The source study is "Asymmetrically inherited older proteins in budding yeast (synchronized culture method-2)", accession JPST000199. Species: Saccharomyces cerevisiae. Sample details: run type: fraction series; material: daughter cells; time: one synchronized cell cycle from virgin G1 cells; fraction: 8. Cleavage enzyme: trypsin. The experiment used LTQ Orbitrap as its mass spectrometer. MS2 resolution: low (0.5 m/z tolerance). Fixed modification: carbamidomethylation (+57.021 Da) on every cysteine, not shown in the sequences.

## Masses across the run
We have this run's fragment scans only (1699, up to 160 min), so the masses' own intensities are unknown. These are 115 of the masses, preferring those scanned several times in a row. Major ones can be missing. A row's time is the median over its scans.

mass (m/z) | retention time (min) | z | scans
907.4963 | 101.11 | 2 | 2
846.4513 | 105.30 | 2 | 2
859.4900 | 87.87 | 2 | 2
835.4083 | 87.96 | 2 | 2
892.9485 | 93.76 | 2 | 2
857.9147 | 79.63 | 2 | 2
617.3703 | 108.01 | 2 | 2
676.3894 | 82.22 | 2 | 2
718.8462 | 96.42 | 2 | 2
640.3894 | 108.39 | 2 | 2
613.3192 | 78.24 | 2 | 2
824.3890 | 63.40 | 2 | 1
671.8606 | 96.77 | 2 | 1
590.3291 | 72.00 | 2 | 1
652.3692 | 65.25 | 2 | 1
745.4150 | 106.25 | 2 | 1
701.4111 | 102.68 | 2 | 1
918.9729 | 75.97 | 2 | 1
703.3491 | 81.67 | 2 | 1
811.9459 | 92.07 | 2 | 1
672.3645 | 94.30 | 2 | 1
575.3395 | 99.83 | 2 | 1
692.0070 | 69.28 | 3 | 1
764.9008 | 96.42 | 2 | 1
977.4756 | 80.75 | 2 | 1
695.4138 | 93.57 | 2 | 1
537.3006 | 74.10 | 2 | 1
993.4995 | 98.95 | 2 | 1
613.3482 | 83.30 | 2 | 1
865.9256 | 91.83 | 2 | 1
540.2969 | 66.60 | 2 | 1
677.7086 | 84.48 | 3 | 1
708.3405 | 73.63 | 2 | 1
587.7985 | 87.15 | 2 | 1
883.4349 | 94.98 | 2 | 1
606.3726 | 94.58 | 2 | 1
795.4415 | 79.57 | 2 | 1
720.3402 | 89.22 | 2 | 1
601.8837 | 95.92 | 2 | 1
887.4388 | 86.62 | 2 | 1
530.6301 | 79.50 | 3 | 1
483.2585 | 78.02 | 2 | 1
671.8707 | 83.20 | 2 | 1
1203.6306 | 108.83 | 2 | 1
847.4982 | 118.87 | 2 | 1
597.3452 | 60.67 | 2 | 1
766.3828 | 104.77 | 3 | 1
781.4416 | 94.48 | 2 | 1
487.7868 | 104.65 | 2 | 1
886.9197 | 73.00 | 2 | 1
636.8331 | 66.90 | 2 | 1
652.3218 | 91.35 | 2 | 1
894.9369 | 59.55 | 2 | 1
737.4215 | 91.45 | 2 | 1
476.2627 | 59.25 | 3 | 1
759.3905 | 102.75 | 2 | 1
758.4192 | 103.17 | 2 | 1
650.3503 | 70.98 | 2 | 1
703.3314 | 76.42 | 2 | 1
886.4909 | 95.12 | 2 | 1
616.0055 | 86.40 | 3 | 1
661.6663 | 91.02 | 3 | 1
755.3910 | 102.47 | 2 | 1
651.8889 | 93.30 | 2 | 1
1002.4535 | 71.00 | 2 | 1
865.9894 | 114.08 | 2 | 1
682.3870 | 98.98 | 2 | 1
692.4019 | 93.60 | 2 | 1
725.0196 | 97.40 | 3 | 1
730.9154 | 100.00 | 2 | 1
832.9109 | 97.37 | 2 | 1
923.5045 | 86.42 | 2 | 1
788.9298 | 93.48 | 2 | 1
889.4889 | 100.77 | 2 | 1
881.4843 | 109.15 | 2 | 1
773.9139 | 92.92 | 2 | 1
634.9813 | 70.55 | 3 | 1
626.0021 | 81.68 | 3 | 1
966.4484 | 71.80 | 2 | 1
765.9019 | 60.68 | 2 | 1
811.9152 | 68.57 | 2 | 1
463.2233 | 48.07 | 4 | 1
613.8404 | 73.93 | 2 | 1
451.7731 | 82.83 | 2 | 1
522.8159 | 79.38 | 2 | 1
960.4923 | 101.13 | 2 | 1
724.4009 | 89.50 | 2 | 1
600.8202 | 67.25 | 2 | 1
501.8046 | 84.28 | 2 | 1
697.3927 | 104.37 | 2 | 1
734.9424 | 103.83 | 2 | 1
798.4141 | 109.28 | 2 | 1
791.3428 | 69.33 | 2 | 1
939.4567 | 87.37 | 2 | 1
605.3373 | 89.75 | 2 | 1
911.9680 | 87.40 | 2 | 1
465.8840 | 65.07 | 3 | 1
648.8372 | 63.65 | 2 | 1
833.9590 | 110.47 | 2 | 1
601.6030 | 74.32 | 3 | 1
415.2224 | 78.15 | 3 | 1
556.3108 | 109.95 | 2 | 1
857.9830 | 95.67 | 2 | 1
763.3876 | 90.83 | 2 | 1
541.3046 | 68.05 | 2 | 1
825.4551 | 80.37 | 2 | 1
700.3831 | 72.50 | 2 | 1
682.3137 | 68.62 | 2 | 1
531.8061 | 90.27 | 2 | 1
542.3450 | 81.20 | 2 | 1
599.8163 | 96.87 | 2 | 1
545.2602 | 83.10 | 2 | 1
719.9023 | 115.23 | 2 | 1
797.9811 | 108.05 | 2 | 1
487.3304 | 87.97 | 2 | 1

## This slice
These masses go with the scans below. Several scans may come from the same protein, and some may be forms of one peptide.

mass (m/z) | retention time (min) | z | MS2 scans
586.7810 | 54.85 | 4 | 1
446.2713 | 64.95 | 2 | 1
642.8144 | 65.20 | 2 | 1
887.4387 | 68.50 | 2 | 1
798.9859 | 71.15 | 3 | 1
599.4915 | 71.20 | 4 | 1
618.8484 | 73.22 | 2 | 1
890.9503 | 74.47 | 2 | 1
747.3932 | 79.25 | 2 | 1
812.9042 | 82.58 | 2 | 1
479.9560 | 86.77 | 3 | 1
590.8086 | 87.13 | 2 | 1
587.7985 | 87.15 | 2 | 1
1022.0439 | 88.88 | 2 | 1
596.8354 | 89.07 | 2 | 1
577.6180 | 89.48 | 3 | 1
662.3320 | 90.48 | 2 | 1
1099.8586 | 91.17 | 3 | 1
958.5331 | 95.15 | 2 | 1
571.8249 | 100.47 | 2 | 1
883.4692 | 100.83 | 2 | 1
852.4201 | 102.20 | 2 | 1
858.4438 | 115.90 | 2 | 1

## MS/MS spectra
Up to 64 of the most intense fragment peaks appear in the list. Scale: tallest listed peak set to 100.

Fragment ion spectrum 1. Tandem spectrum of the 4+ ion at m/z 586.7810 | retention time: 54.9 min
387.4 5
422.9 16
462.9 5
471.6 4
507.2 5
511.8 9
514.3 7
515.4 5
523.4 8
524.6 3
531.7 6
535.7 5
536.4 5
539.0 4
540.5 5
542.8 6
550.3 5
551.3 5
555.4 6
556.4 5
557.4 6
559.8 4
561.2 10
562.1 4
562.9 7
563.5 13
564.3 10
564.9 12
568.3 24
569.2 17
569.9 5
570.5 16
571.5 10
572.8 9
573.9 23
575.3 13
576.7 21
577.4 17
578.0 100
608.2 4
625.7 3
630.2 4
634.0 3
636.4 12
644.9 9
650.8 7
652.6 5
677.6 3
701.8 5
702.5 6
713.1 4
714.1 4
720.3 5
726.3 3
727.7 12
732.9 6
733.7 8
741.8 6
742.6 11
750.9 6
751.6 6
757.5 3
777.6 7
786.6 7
Explained peaks: 523.4 = y(5) | 524.6 = y(5) 13C | 636.4 = y(6)
Candidate peptides:
1) GEDHHHTQVDQSEAHIAGLEK[Label:13C(6)] [high, 99%]
From: Nitrogen permease reactivator protein (NPR1, P22211)

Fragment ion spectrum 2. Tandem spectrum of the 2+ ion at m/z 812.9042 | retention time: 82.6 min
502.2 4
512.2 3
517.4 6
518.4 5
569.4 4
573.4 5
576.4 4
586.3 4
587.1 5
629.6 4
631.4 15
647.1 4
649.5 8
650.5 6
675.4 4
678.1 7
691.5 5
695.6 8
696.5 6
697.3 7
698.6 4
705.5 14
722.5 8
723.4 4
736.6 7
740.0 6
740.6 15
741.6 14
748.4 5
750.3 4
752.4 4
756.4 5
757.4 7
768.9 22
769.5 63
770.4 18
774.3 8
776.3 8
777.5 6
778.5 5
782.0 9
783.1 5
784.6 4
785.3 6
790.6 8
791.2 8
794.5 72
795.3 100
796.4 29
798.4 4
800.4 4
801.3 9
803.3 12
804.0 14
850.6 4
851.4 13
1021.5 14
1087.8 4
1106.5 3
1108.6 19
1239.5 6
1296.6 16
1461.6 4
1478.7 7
Explained peaks: 573.4 = y(5) | 576.4 = a(6) | 586.3 = b(6)-18 | 705.5 = y(13)(2+) | 756.4 = b(8)-18 | 757.4 = b(8)-17 | 774.3 = b(8) | 804.0 = precursor-18(2+) | 851.4 = y(7) | 1021.5 = y(9) | 1106.5 = b(11)-17 | 1108.6 = y(10) | 1296.6 = y(12) | 1478.7 = b(14)
Candidate peptides:
1) NTIGMSGIDYAQNIK [high, 99%]
From: Target of rapamycin complex 2 subunit TSC11 (TSC11, P40061)

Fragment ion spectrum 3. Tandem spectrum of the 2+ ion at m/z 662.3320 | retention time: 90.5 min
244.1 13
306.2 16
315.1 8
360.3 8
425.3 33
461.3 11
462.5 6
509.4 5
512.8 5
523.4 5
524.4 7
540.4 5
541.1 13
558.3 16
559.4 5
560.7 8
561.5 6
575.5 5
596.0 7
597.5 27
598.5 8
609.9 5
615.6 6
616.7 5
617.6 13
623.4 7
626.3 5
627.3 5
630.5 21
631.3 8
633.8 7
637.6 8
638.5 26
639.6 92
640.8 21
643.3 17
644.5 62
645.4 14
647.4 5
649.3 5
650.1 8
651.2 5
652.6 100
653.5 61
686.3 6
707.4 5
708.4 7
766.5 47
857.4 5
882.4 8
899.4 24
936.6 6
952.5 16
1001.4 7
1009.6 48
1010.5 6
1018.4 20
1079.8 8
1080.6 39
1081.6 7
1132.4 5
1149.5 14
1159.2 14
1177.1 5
Explained peaks: 244.1 = b(2) | 315.1 = b(3) | 425.3 = y(3) | 524.4 = y(4) | 540.4 = b(5)-18 | 541.1 = y(9)(2+) | 558.3 = b(5) | 559.4 = b(5) 13C | 638.5 = y(5) | 686.3 = b(6) | 766.5 = y(6) | 882.4 = b(8)-17 | 899.4 = b(8) | 952.5 = y(7) | 1009.6 = y(8) | 1010.5 = y(8) 13C | 1080.6 = y(9) | 1081.6 = y(9) 13C
Candidate peptides:
1) DQAGWQNVLMR[Label:13C(6)] [high, 99%]
From: Saccharopine dehydrogenase [NAD(+), L-lysine-forming] (LYS1, P38998)

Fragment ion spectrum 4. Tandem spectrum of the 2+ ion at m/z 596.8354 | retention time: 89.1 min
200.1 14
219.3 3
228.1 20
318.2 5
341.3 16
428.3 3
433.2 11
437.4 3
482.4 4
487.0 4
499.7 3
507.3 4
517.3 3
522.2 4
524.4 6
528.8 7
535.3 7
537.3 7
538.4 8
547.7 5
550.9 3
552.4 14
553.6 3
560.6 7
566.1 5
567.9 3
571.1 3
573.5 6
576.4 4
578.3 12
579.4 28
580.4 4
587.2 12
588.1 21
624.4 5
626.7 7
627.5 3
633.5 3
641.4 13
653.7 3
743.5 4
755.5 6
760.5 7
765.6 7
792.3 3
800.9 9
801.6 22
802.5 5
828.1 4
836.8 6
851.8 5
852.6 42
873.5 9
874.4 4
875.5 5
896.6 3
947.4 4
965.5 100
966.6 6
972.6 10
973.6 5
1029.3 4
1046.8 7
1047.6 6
Explained peaks: 200.1 = a(2) | 228.1 = b(2) | 341.3 = b(3) | 428.3 = b(4) | 524.4 = b(5)-18 | 535.3 = y(5)-17 | 552.4 = y(5) | 553.6 = y(5) 13C | 588.1 = precursor-18(2+) | 624.4 = b(6)-17 | 633.5 = y(6)-18 | 641.4 = b(6) | 765.6 = y(7) | 852.6 = y(8) | 965.5 = y(9) | 966.6 = y(9) 13C
Candidate peptides:
1) NIISNVLDGNK[Label:13C(6)] [low, 60%]
From: Exosome complex protein LRP1 (LRP1, P38801), if the peptide is right

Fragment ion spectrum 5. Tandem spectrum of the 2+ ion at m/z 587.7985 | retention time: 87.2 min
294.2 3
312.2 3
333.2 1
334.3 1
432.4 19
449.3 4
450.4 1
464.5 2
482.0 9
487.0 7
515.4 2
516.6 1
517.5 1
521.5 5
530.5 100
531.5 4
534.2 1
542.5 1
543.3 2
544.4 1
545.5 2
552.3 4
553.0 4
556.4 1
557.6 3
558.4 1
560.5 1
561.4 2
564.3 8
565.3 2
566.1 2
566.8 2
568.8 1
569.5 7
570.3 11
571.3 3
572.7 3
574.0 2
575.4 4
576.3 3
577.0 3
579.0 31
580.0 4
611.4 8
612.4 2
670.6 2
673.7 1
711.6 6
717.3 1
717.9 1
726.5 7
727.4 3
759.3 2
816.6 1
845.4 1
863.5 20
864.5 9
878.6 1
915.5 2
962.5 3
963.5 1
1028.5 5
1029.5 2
Explained peaks: 294.2 = b(3)-18 | 312.2 = b(3) | 432.4 = y(7)(2+) | 449.3 = b(4) | 450.4 = b(4) 13C | 482.0 = y(8)(2+) | 530.5 = y(9)(2+) | 564.3 = b(5) | 565.3 = b(5) 13C | 579.0 = precursor-18(2+) | 611.4 = y(5) | 612.4 = y(5) 13C | 726.5 = y(6) | 727.4 = y(6) 13C | 863.5 = y(7) | 864.5 = y(7) 13C | 962.5 = y(8) | 963.5 = y(8) 13C | 1028.5 = b(9) | 1029.5 = b(9) 13C
Candidate peptides:
1) DPVHDFGFLK [high, 99%]
From: Pro-apoptotic serine protease NMA111 (NMA111, P53920)

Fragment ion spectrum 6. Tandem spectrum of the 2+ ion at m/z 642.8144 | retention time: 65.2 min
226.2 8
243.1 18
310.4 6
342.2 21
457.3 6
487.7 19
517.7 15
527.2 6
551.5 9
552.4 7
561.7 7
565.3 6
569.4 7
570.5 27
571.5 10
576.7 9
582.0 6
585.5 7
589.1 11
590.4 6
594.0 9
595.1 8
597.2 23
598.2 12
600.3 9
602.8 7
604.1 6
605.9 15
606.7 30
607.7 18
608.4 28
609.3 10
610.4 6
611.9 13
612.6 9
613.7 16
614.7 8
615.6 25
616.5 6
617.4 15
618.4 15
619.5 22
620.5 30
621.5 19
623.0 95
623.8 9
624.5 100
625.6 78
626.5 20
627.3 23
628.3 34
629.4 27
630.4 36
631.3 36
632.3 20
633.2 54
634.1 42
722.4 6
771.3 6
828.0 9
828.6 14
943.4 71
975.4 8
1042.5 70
Explained peaks: 226.2 = b(2)-17 | 243.1 = b(2) | 310.4 = y(2) | 342.2 = b(3) | 457.3 = b(4) | 551.5 = y(5) | 590.4 = y(6)-18 | 608.4 = y(6) | 609.3 = y(6) 13C | 771.3 = y(7) | 828.6 = y(8) | 943.4 = y(9) | 975.4 = b(10) | 1042.5 = y(10)
Candidate peptides:
1) NQVDGYGGAIYK [high, 99%]
From: Ribonuclease H (RNH1, Q04740)

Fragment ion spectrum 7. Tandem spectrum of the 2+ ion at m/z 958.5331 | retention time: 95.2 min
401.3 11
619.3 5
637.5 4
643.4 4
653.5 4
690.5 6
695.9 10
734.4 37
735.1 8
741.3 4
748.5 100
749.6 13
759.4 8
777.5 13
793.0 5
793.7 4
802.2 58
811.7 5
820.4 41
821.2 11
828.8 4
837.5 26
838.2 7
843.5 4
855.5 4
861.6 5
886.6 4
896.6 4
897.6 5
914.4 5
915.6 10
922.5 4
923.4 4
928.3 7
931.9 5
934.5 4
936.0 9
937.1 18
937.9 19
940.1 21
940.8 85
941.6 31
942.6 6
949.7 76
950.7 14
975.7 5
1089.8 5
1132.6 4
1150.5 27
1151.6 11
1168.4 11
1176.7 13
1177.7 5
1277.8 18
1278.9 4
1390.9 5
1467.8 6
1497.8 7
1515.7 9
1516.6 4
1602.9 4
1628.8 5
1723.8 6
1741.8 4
Explained peaks: 401.3 = y(3) | 695.9 = y(12)(2+) | 748.5 = y(6) | 749.6 = y(6) 13C | 802.2 = y(14)(2+) | 837.5 = y(15)(2+) | 843.5 = y(7)-18 | 861.6 = y(7) | 923.4 = b(9)-18 | 949.7 = precursor-18(2+) | 975.7 = y(8) | 1089.8 = y(9) | 1150.5 = b(11)-18 | 1168.4 = b(11) | 1176.7 = y(10) | 1177.7 = y(10) 13C | 1277.8 = y(11) | 1278.9 = y(11) 13C | 1390.9 = y(12) | 1497.8 = b(14)-18 | 1515.7 = b(14) | 1516.6 = b(14) 13C | 1602.9 = y(14) | 1628.8 = b(15) | 1723.8 = b(16)-18 | 1741.8 = b(16)
Candidate peptides:
1) EIAPDLTSNNIPHIILR [high, 99%]
From: Importin alpha re-exporter (CSE1, P33307)

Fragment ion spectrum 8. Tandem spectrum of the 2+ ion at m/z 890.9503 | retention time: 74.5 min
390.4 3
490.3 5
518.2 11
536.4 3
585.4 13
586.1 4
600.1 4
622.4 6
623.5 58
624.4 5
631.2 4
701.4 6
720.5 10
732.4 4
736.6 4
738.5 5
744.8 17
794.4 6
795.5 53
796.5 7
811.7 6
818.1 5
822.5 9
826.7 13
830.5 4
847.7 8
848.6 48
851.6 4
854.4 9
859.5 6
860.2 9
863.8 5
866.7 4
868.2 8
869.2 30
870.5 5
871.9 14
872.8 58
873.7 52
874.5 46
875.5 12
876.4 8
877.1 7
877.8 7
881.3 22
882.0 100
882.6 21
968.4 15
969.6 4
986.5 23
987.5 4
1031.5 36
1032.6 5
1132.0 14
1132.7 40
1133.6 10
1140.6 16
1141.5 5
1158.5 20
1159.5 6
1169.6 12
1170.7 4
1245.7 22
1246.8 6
Explained peaks: 518.2 = b(5)-18 | 536.4 = b(5) | 623.5 = y(5) | 624.4 = y(5) 13C | 631.2 = b(6)-18 | 701.4 = y(13)(2+) | 720.5 = y(6)-18 | 732.4 = b(7)-18 | 738.5 = y(6) | 744.8 = y(14)(2+) | 795.5 = y(7) | 796.5 = y(7) 13C | 826.7 = y(15)(2+) | 859.5 = a(8) | 882.0 = precursor-18(2+) | 968.4 = b(9)-18 | 969.6 = b(9)-18 13C | 986.5 = b(9) | 987.5 = b(9) 13C | 1031.5 = y(9) | 1032.6 = y(9) 13C | 1132.7 = y(10) | 1133.6 = y(10) 13C | 1140.6 = b(11)-18 | 1141.5 = b(11)-18 13C | 1158.5 = b(11) | 1159.5 = b(11) 13C | 1245.7 = y(11) | 1246.8 = y(11) 13C
Candidate peptides:
1) EYSGVITHVGDNLTNR[Label:13C(6)] [high, 99%]
From: Protein AST2 (AST2, P39945)

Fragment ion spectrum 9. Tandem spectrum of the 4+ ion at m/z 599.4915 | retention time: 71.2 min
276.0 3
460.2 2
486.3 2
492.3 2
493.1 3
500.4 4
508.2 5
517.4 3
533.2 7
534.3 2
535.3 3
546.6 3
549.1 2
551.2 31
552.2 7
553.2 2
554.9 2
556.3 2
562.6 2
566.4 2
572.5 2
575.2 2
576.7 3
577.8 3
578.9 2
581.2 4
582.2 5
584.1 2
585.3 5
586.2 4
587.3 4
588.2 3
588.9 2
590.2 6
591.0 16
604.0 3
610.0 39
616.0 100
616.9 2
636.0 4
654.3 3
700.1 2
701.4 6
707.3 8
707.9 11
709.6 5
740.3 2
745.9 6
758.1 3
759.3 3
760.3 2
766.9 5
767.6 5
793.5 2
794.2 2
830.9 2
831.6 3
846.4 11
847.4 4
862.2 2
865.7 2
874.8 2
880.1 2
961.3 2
Explained peaks: 276.0 = b(2) | 551.2 = b(4) | 552.2 = b(4) 13C | 585.3 = y(9)(2+) | 610.0 = y(15)-18(3+) or y(15)-17(3+) | 616.0 = y(15)(3+) | 636.0 = y(10)(2+) | 759.3 = y(6) | 760.3 = y(6) 13C | 846.4 = y(7) | 847.4 = y(7) 13C
Candidate peptides:
1) CDCDPSKDFTWHSYSCTTK [high, 99%]
From: Alpha-1,2 mannosyltransferase KTR1 (KTR1, P27810)

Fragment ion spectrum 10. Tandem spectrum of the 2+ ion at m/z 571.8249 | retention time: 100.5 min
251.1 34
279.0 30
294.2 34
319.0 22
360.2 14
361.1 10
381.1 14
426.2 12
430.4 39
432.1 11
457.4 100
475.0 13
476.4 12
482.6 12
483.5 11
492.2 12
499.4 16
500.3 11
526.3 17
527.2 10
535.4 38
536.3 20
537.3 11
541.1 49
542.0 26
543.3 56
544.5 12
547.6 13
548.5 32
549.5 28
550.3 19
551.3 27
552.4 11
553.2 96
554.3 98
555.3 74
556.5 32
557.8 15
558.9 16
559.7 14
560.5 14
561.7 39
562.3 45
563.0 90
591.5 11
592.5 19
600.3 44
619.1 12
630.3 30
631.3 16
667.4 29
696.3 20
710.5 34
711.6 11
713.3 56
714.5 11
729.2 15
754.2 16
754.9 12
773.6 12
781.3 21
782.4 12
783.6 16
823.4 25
Explained peaks: 430.4 = y(4) | 543.3 = y(5) | 544.5 = y(5) 13C | 563.0 = precursor-18(2+) | 600.3 = b(6) | 696.3 = b(7)-17 or y(7)-18 | 713.3 = b(7)
Candidate peptides:
1) TITIGNLPNSI [fairly high, 90%]
From: Succinate-semialdehyde dehydrogenase [NADP(+)] (UGA2, P38067)

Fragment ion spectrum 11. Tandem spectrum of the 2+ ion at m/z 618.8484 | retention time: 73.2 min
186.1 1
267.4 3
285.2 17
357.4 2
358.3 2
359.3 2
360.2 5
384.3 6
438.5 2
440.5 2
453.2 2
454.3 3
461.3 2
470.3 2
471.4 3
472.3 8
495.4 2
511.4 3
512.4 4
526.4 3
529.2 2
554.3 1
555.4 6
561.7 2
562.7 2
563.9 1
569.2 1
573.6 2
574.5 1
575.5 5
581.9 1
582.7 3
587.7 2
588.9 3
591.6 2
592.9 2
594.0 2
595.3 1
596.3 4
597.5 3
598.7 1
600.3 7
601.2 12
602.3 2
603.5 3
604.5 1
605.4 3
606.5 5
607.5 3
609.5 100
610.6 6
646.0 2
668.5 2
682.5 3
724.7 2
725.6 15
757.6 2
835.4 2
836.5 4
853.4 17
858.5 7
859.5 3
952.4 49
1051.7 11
Explained peaks: 285.2 = b(3) | 384.3 = b(4) | 440.5 = y(4) | 512.4 = b(5) | 526.4 = y(10)(2+) | 555.4 = y(5) | 609.5 = precursor-18(2+) | 682.5 = b(7) | 725.6 = y(7) | 836.5 = y(8)-17 | 853.4 = y(8) | 952.4 = y(9) | 1051.7 = y(10)
Candidate peptides:
1) NAVVQGIDSSLK[Label:13C(6)] [high, 99%]
From: Ferric/cupric reductase transmembrane component 1 (FRE1, P32791)

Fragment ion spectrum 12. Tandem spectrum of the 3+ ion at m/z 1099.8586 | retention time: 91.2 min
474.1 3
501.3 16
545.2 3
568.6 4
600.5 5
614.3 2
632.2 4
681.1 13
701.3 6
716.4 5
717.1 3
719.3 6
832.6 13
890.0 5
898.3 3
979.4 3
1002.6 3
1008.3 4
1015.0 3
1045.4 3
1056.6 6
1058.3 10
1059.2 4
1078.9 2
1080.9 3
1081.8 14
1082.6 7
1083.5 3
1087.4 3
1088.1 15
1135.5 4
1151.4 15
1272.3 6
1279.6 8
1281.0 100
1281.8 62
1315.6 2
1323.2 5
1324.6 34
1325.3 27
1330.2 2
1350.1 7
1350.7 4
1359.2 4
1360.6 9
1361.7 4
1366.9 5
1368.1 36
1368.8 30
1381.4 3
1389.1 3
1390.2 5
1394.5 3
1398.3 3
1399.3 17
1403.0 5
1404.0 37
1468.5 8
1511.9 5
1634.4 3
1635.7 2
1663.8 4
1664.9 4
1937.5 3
Explained peaks: 474.1 = b(5)-18 | 545.2 = b(6)-18 | 632.2 = b(7)-18 | 1008.3 = y(28)(3+) | 1058.3 = y(19)(2+) | 1078.9 = b(21)(2+) | 1151.4 = y(21)(2+) | 1272.3 = y(23)-18(2+) | 1281.0 = y(23)(2+) | 1324.6 = y(24)(2+) | 1359.2 = y(25)-18(2+) | 1366.9 = y(12) | 1368.1 = y(25)(2+) | 1404.0 = y(26)(2+) | 1468.5 = y(27)(2+) | 1511.9 = y(28)(2+)
Candidate peptides:
1) FGASEASSPYGQSMLDMTAPQPTSHIVPTQR[Label:13C(6)] [fairly high, 90%]
From: SED5-binding protein 3 (SFB3, P38810)

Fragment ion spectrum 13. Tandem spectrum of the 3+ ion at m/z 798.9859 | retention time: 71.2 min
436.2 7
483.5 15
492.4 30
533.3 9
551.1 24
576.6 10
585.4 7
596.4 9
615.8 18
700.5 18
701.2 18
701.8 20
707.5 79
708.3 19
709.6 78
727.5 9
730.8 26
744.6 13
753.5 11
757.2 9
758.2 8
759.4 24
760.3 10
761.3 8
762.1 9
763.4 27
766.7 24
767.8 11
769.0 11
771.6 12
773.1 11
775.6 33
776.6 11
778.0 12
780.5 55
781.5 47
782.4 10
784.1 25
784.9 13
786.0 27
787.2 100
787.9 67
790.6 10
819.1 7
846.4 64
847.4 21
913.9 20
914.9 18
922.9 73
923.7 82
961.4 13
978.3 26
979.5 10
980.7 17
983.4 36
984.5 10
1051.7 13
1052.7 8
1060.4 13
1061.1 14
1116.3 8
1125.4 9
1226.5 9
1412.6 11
The same neutral mass as scan 9, at another charge and at about the same time. Shared peaks include that scan's b(4), y(6), y(7) and y(9)(2+).
Explained peaks: 436.2 = b(3) | 492.4 = y(8)(2+) | 551.1 = b(4) | 585.4 = y(9)(2+) | 596.4 = y(5) | 700.5 = y(11)-18(2+) | 707.5 = y(17)(3+) | 709.6 = y(11)(2+) | 759.4 = y(6) | 760.3 = y(6) 13C | 775.6 = b(12)(2+) | 819.1 = b(13)(2+) | 846.4 = y(7) | 847.4 = y(7) 13C | 922.9 = y(15)(2+) | 978.3 = b(8) | 979.5 = b(8) 13C | 980.7 = y(16)(2+) | 983.4 = y(8) | 984.5 = y(8) 13C | 1060.4 = y(17)(2+) | 1125.4 = b(9) | 1226.5 = b(10) | 1412.6 = b(11)
Candidate peptides:
1) CDCDPSKDFTWHSYSCTTK [high, 99%]
From: Alpha-1,2 mannosyltransferase KTR1 (KTR1, P27810)

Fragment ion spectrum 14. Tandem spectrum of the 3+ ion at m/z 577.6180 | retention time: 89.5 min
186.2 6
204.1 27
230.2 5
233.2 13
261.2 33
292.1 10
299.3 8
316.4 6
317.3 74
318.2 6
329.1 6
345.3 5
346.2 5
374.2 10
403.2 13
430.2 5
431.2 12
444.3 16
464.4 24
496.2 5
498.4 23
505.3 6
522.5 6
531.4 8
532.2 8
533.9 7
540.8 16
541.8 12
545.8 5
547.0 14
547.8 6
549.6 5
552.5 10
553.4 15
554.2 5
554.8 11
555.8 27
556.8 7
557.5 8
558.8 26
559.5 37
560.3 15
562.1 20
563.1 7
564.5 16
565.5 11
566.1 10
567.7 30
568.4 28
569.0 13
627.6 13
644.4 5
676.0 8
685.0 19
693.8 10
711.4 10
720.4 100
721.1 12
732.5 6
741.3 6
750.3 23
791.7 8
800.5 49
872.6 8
Explained peaks: 292.1 = b(2) | 345.3 = y(3) | 430.2 = b(7)(2+) | 444.3 = y(4) | 505.3 = y(9)(2+) | 531.4 = b(9)(2+) | 557.5 = y(5) | 627.6 = y(11)(2+) | 644.4 = b(11)(2+) | 685.0 = y(12)(2+) or b(12)-18(2+) | 693.8 = b(12)(2+) | 720.4 = y(13)(2+) | 800.5 = y(14)(2+) | 872.6 = y(8)
Candidate peptides:
1) MCADIMHSDLIVVAR [high, 99%]
From: Isocitrate lyase (ICL1, P28240)

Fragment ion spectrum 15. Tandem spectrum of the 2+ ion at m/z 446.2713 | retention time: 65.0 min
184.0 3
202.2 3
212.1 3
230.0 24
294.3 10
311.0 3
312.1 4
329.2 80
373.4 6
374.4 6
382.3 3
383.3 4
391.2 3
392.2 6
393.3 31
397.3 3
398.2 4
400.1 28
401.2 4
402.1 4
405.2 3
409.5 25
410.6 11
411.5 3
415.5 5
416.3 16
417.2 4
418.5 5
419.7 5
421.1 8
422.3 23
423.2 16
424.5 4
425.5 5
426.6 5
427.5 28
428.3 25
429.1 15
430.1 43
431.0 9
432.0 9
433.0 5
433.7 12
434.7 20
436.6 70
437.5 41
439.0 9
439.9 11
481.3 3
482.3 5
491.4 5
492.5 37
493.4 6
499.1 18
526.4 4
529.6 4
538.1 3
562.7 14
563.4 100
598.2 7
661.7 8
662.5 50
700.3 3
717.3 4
Explained peaks: 202.2 = a(2) | 212.1 = b(2)-18 | 230.0 = b(2) | 294.3 = y(2) | 312.1 = b(3)-17 | 329.2 = b(3) | 382.3 = b(4)-18 | 383.3 = b(4)-17 | 393.3 = y(3) | 400.1 = b(4) | 401.2 = b(4) 13C | 481.3 = b(5)-18 | 482.3 = b(5)-17 | 492.5 = y(4) | 493.4 = y(4) 13C | 499.1 = b(5) | 563.4 = y(5) | 598.2 = b(6) | 662.5 = y(6)
Candidate peptides:
1) NDVAVVLR[Label:13C(6)] [high, 99%]
From: Eukaryotic translation initiation factor 2 subunit alpha (SUI2, P20459)

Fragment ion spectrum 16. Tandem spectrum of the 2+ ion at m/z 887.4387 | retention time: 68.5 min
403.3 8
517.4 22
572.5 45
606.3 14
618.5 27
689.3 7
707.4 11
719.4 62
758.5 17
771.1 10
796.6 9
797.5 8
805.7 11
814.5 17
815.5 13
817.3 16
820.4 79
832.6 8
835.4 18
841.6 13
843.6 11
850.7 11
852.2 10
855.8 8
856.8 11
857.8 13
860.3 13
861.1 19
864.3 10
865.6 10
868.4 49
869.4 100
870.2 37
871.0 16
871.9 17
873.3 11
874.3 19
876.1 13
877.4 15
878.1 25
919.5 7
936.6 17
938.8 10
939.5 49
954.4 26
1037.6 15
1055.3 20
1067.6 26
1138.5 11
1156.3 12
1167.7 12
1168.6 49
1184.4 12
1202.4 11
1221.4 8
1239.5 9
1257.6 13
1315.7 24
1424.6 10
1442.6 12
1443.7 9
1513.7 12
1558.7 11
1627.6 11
Explained peaks: 606.3 = b(5) or y(6)-18 | 689.3 = b(6)-18 | 707.4 = y(7)-18 or b(6) | 817.3 = b(7)-18 | 835.4 = b(7) | 939.5 = y(9) | 1067.6 = y(10) | 1168.6 = y(11) | 1315.7 = y(12) | 1443.7 = y(13) | 1558.7 = y(14)
Candidate peptides:
1) SQDQFTQLTTTNAANK[Label:13C(6)] [fairly high, 90%]
From: Monothiol glutaredoxin-4 (GRX4, P32642)

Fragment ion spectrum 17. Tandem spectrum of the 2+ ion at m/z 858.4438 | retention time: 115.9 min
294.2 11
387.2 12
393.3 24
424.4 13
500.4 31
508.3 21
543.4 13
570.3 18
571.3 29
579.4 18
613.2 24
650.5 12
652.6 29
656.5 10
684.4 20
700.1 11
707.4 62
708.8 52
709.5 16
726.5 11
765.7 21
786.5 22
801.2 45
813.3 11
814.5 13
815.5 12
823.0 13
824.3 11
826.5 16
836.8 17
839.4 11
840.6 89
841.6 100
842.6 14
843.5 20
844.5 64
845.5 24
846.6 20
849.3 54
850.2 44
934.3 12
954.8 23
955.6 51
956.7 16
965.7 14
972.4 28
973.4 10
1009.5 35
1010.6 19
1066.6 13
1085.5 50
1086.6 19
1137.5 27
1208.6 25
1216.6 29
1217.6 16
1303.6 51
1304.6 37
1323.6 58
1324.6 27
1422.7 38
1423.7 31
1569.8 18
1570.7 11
Explained peaks: 294.2 = y(2) | 393.3 = y(3) | 500.4 = b(5) | 508.3 = y(4) | 543.4 = y(10)(2+) | 579.4 = y(5) | 613.2 = b(6)-18 | 652.6 = y(12)(2+) | 707.4 = y(7) | 708.8 = y(13)(2+) | 726.5 = b(7)-18 | 801.2 = y(15)(2+) | 844.5 = y(8) | 845.5 = y(8) 13C | 849.3 = precursor-18(2+) | 972.4 = y(9) | 973.4 = y(9) 13C | 1009.5 = b(9) | 1010.6 = b(9) 13C | 1066.6 = b(10) | 1085.5 = y(10) | 1086.6 = y(10) 13C | 1137.5 = b(11) | 1208.6 = b(12) | 1216.6 = y(11) | 1217.6 = y(11) 13C | 1303.6 = y(12) | 1304.6 = y(12) 13C | 1323.6 = b(13) | 1324.6 = b(13) 13C | 1422.7 = b(14) | 1423.7 = b(14) 13C | 1569.8 = b(15) | 1570.7 = b(15) 13C
Candidate peptides:
1) DALLSMIQHGAADVFK [high, 99%]
From: ISWI chromatin-remodeling complex ATPase ISW1 (ISW1, P38144)

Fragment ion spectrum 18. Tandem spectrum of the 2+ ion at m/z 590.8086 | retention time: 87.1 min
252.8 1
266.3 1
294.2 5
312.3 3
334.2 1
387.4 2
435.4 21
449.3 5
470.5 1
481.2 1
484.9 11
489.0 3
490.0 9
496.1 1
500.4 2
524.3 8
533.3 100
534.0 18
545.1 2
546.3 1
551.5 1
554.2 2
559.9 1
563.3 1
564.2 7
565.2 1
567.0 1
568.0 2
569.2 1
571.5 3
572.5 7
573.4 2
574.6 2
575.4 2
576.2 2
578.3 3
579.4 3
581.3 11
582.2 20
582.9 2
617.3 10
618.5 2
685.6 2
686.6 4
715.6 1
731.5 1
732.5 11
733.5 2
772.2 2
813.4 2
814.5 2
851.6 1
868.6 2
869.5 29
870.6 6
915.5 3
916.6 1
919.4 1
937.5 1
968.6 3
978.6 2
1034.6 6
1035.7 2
Against scan 5, this peptide measures about 6.02 Da heavier. Recurring here: scan 5's b(3), b(4) and b(5). Moved by the same mass, divided by the ion's charge: that scan's y(5) to 617.3, y(6) to 732.5, y(7) to 869.5, y(7)(2+) to 435.4, y(8) to 968.6.
Explained peaks: 294.2 = b(3)-18 | 312.3 = b(3) | 435.4 = y(7)(2+) | 449.3 = b(4) | 484.9 = y(8)(2+) | 524.3 = y(9)-18(2+) | 533.3 = y(9)(2+) | 564.2 = b(5) | 565.2 = b(5) 13C | 617.3 = y(5) | 618.5 = y(5) 13C | 732.5 = y(6) | 733.5 = y(6) 13C | 869.5 = y(7) | 870.6 = y(7) 13C | 915.5 = b(8) | 916.6 = b(8) 13C | 968.6 = y(8)
Candidate peptides:
1) DPVHDFGFLK[Label:13C(6)] [high, 99%]
From: Pro-apoptotic serine protease NMA111 (NMA111, P53920)

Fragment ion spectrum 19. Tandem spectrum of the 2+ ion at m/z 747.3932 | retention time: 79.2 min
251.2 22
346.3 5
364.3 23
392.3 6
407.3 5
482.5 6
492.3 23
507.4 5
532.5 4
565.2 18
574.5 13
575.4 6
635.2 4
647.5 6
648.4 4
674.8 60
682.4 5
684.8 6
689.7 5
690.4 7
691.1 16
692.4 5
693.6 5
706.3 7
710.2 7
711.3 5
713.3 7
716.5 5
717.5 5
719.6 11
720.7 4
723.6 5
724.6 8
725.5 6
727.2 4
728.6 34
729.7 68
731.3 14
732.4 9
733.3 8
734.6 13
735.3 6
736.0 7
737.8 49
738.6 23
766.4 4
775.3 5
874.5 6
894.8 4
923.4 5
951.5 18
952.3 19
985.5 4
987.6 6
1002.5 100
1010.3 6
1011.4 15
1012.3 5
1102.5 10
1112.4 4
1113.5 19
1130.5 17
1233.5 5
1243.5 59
Explained peaks: 251.2 = b(2) | 346.3 = b(3)-18 | 364.3 = b(3) | 392.3 = y(3) | 492.3 = b(4) | 674.8 = b(12)(2+) | 691.1 = y(12)(2+) | 775.3 = b(7) | 874.5 = b(8) | 985.5 = y(9)-17 | 987.6 = b(9) | 1002.5 = y(9) | 1102.5 = b(10) | 1113.5 = y(10)-17 | 1130.5 = y(10) | 1233.5 = b(11) | 1243.5 = y(11)
Candidate peptides:
1) LHLQPGEVLDMNK [high, 99%]
From: Large ribosomal subunit protein uL15m (MRPL10, P36520)

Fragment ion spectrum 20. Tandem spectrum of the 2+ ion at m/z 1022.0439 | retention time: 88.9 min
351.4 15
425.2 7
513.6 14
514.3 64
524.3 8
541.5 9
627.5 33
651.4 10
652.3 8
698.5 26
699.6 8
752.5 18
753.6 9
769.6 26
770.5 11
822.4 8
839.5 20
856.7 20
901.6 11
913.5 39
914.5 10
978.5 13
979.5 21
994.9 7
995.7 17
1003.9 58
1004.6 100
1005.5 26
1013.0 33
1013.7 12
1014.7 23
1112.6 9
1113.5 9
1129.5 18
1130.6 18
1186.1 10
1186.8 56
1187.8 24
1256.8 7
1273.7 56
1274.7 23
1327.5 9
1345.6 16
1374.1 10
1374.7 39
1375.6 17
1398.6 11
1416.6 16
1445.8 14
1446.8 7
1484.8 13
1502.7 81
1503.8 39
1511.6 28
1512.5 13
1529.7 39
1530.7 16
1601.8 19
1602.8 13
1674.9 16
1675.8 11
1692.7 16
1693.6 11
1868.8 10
Explained peaks: nothing assigned
Candidate peptides: none found

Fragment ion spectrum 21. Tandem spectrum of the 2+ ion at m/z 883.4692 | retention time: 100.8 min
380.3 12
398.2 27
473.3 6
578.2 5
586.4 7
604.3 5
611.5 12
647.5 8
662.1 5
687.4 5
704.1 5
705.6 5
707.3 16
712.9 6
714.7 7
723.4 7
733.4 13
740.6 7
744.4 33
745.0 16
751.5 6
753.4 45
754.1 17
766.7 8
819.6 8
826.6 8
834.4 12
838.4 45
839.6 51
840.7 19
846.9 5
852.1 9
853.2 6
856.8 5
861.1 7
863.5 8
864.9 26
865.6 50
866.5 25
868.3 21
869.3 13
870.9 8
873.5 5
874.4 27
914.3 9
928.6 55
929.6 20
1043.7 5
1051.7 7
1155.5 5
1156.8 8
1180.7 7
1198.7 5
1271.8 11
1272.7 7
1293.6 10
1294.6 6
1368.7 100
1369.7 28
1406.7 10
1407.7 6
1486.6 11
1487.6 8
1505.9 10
Explained peaks: 380.3 = b(3)-18 | 398.2 = b(3) | 473.3 = y(4) | 586.4 = y(5) | 723.4 = b(6) | 744.4 = y(13)-18(2+) or b(13)-18(2+) | 753.4 = y(13)(2+) or b(13)(2+) | 838.4 = b(7) | 874.4 = precursor-18(2+) | 928.6 = y(8) | 929.6 = y(8) 13C | 1156.8 = y(10) | 1180.7 = b(10) | 1271.8 = y(11) | 1272.7 = y(11) 13C | 1293.6 = b(11) | 1294.6 = b(11) 13C | 1368.7 = y(12) | 1369.7 = y(12) 13C | 1406.7 = b(12) | 1407.7 = b(12) 13C | 1505.9 = b(13) or y(13)
Candidate peptides:
1) LFHPDLDPMNIIVNK [high, 99%]
From: Altered inheritance of mitochondria protein 9, mitochondrial (AIM9, P40053)

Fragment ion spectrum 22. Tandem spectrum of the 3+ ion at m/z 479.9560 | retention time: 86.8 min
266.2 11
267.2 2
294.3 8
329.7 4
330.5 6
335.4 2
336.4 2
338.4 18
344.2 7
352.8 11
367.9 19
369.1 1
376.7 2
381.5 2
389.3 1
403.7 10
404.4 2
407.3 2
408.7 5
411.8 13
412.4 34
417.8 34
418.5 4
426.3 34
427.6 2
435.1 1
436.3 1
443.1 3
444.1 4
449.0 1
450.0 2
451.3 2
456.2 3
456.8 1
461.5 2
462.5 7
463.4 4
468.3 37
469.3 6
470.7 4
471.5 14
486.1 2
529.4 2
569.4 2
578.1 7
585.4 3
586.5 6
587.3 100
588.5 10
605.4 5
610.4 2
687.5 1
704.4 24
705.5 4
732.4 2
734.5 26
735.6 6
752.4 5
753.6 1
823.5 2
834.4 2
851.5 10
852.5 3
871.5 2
Explained peaks: nothing assigned
Candidate peptides: unassigned

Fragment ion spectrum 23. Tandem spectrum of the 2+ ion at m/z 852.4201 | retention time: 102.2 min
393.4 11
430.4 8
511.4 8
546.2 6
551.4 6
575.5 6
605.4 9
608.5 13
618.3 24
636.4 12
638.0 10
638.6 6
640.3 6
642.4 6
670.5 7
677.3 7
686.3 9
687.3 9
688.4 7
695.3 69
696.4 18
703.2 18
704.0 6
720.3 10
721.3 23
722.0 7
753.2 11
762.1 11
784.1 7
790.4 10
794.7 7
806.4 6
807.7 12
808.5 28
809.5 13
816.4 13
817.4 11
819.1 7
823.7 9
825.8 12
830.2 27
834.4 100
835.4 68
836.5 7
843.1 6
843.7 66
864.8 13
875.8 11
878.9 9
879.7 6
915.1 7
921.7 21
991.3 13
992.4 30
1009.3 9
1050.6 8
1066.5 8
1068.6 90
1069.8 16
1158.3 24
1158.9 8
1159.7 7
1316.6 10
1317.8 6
Explained peaks: 551.4 = y(5) | 618.3 = b(5)-18 | 636.4 = b(5) | 695.3 = y(7) | 696.4 = y(7) 13C | 790.4 = y(8)-18 | 808.5 = y(8) | 809.5 = y(8) 13C | 843.7 = precursor-18(2+) | 921.7 = y(9) | 1050.6 = y(10)-18 | 1066.5 = b(9) | 1068.6 = y(10) | 1069.8 = y(10) 13C
Candidate peptides:
1) CFNTIFLLGSDSTTK [fairly high, 90%]
From: Origin recognition complex subunit 3 (ORC3, P54790)

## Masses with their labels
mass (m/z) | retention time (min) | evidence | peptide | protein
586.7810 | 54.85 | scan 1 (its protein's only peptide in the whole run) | GEDHHHTQVDQSEAHIAGLEK[Label:13C(6)] | NPR1 (rests on one peptide)
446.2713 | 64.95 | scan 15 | NDVAVVLR[Label:13C(6)] | SUI2
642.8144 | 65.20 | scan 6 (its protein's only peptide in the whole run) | NQVDGYGGAIYK | RNH1 (rests on one peptide)
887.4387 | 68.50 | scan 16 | SQDQFTQLTTTNAANK[Label:13C(6)] | GRX4
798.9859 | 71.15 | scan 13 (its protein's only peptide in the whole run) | CDCDPSKDFTWHSYSCTTK | KTR1 (rests on one peptide)
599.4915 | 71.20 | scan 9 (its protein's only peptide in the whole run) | CDCDPSKDFTWHSYSCTTK | KTR1 (rests on one peptide)
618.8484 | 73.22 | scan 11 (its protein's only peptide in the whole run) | NAVVQGIDSSLK[Label:13C(6)] | FRE1 (rests on one peptide)
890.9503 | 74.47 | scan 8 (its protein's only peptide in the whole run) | EYSGVITHVGDNLTNR[Label:13C(6)] | AST2 (rests on one peptide)
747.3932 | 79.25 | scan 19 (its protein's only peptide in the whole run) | LHLQPGEVLDMNK | MRPL10 (rests on one peptide)
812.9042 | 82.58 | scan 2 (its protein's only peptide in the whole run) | NTIGMSGIDYAQNIK | TSC11 (rests on one peptide)
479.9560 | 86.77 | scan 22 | not assigned | -
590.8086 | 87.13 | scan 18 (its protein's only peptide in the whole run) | DPVHDFGFLK[Label:13C(6)] | NMA111 (rests on one peptide)
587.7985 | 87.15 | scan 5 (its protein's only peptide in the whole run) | DPVHDFGFLK | NMA111 (rests on one peptide)
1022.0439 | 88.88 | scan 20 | not assigned | -
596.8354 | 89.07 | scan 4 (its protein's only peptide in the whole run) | NIISNVLDGNK[Label:13C(6)] (uncertain) | LRP1, if the peptide is right (rests on one peptide)
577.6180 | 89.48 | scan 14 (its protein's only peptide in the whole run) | MCADIMHSDLIVVAR | ICL1 (rests on one peptide)
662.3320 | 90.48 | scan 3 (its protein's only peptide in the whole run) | DQAGWQNVLMR[Label:13C(6)] | LYS1 (rests on one peptide)
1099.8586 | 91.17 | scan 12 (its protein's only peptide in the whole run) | FGASEASSPYGQSMLDMTAPQPTSHIVPTQR[Label:13C(6)] | SFB3 (rests on one peptide)
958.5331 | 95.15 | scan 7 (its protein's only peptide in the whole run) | EIAPDLTSNNIPHIILR | CSE1 (rests on one peptide)
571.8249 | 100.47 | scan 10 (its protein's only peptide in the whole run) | TITIGNLPNSI | UGA2 (rests on one peptide)
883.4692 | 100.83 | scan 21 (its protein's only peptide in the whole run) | LFHPDLDPMNIIVNK | AIM9 (rests on one peptide)
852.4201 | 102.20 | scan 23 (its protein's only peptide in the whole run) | CFNTIFLLGSDSTTK | ORC3 (rests on one peptide)
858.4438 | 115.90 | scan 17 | DALLSMIQHGAADVFK | ISW1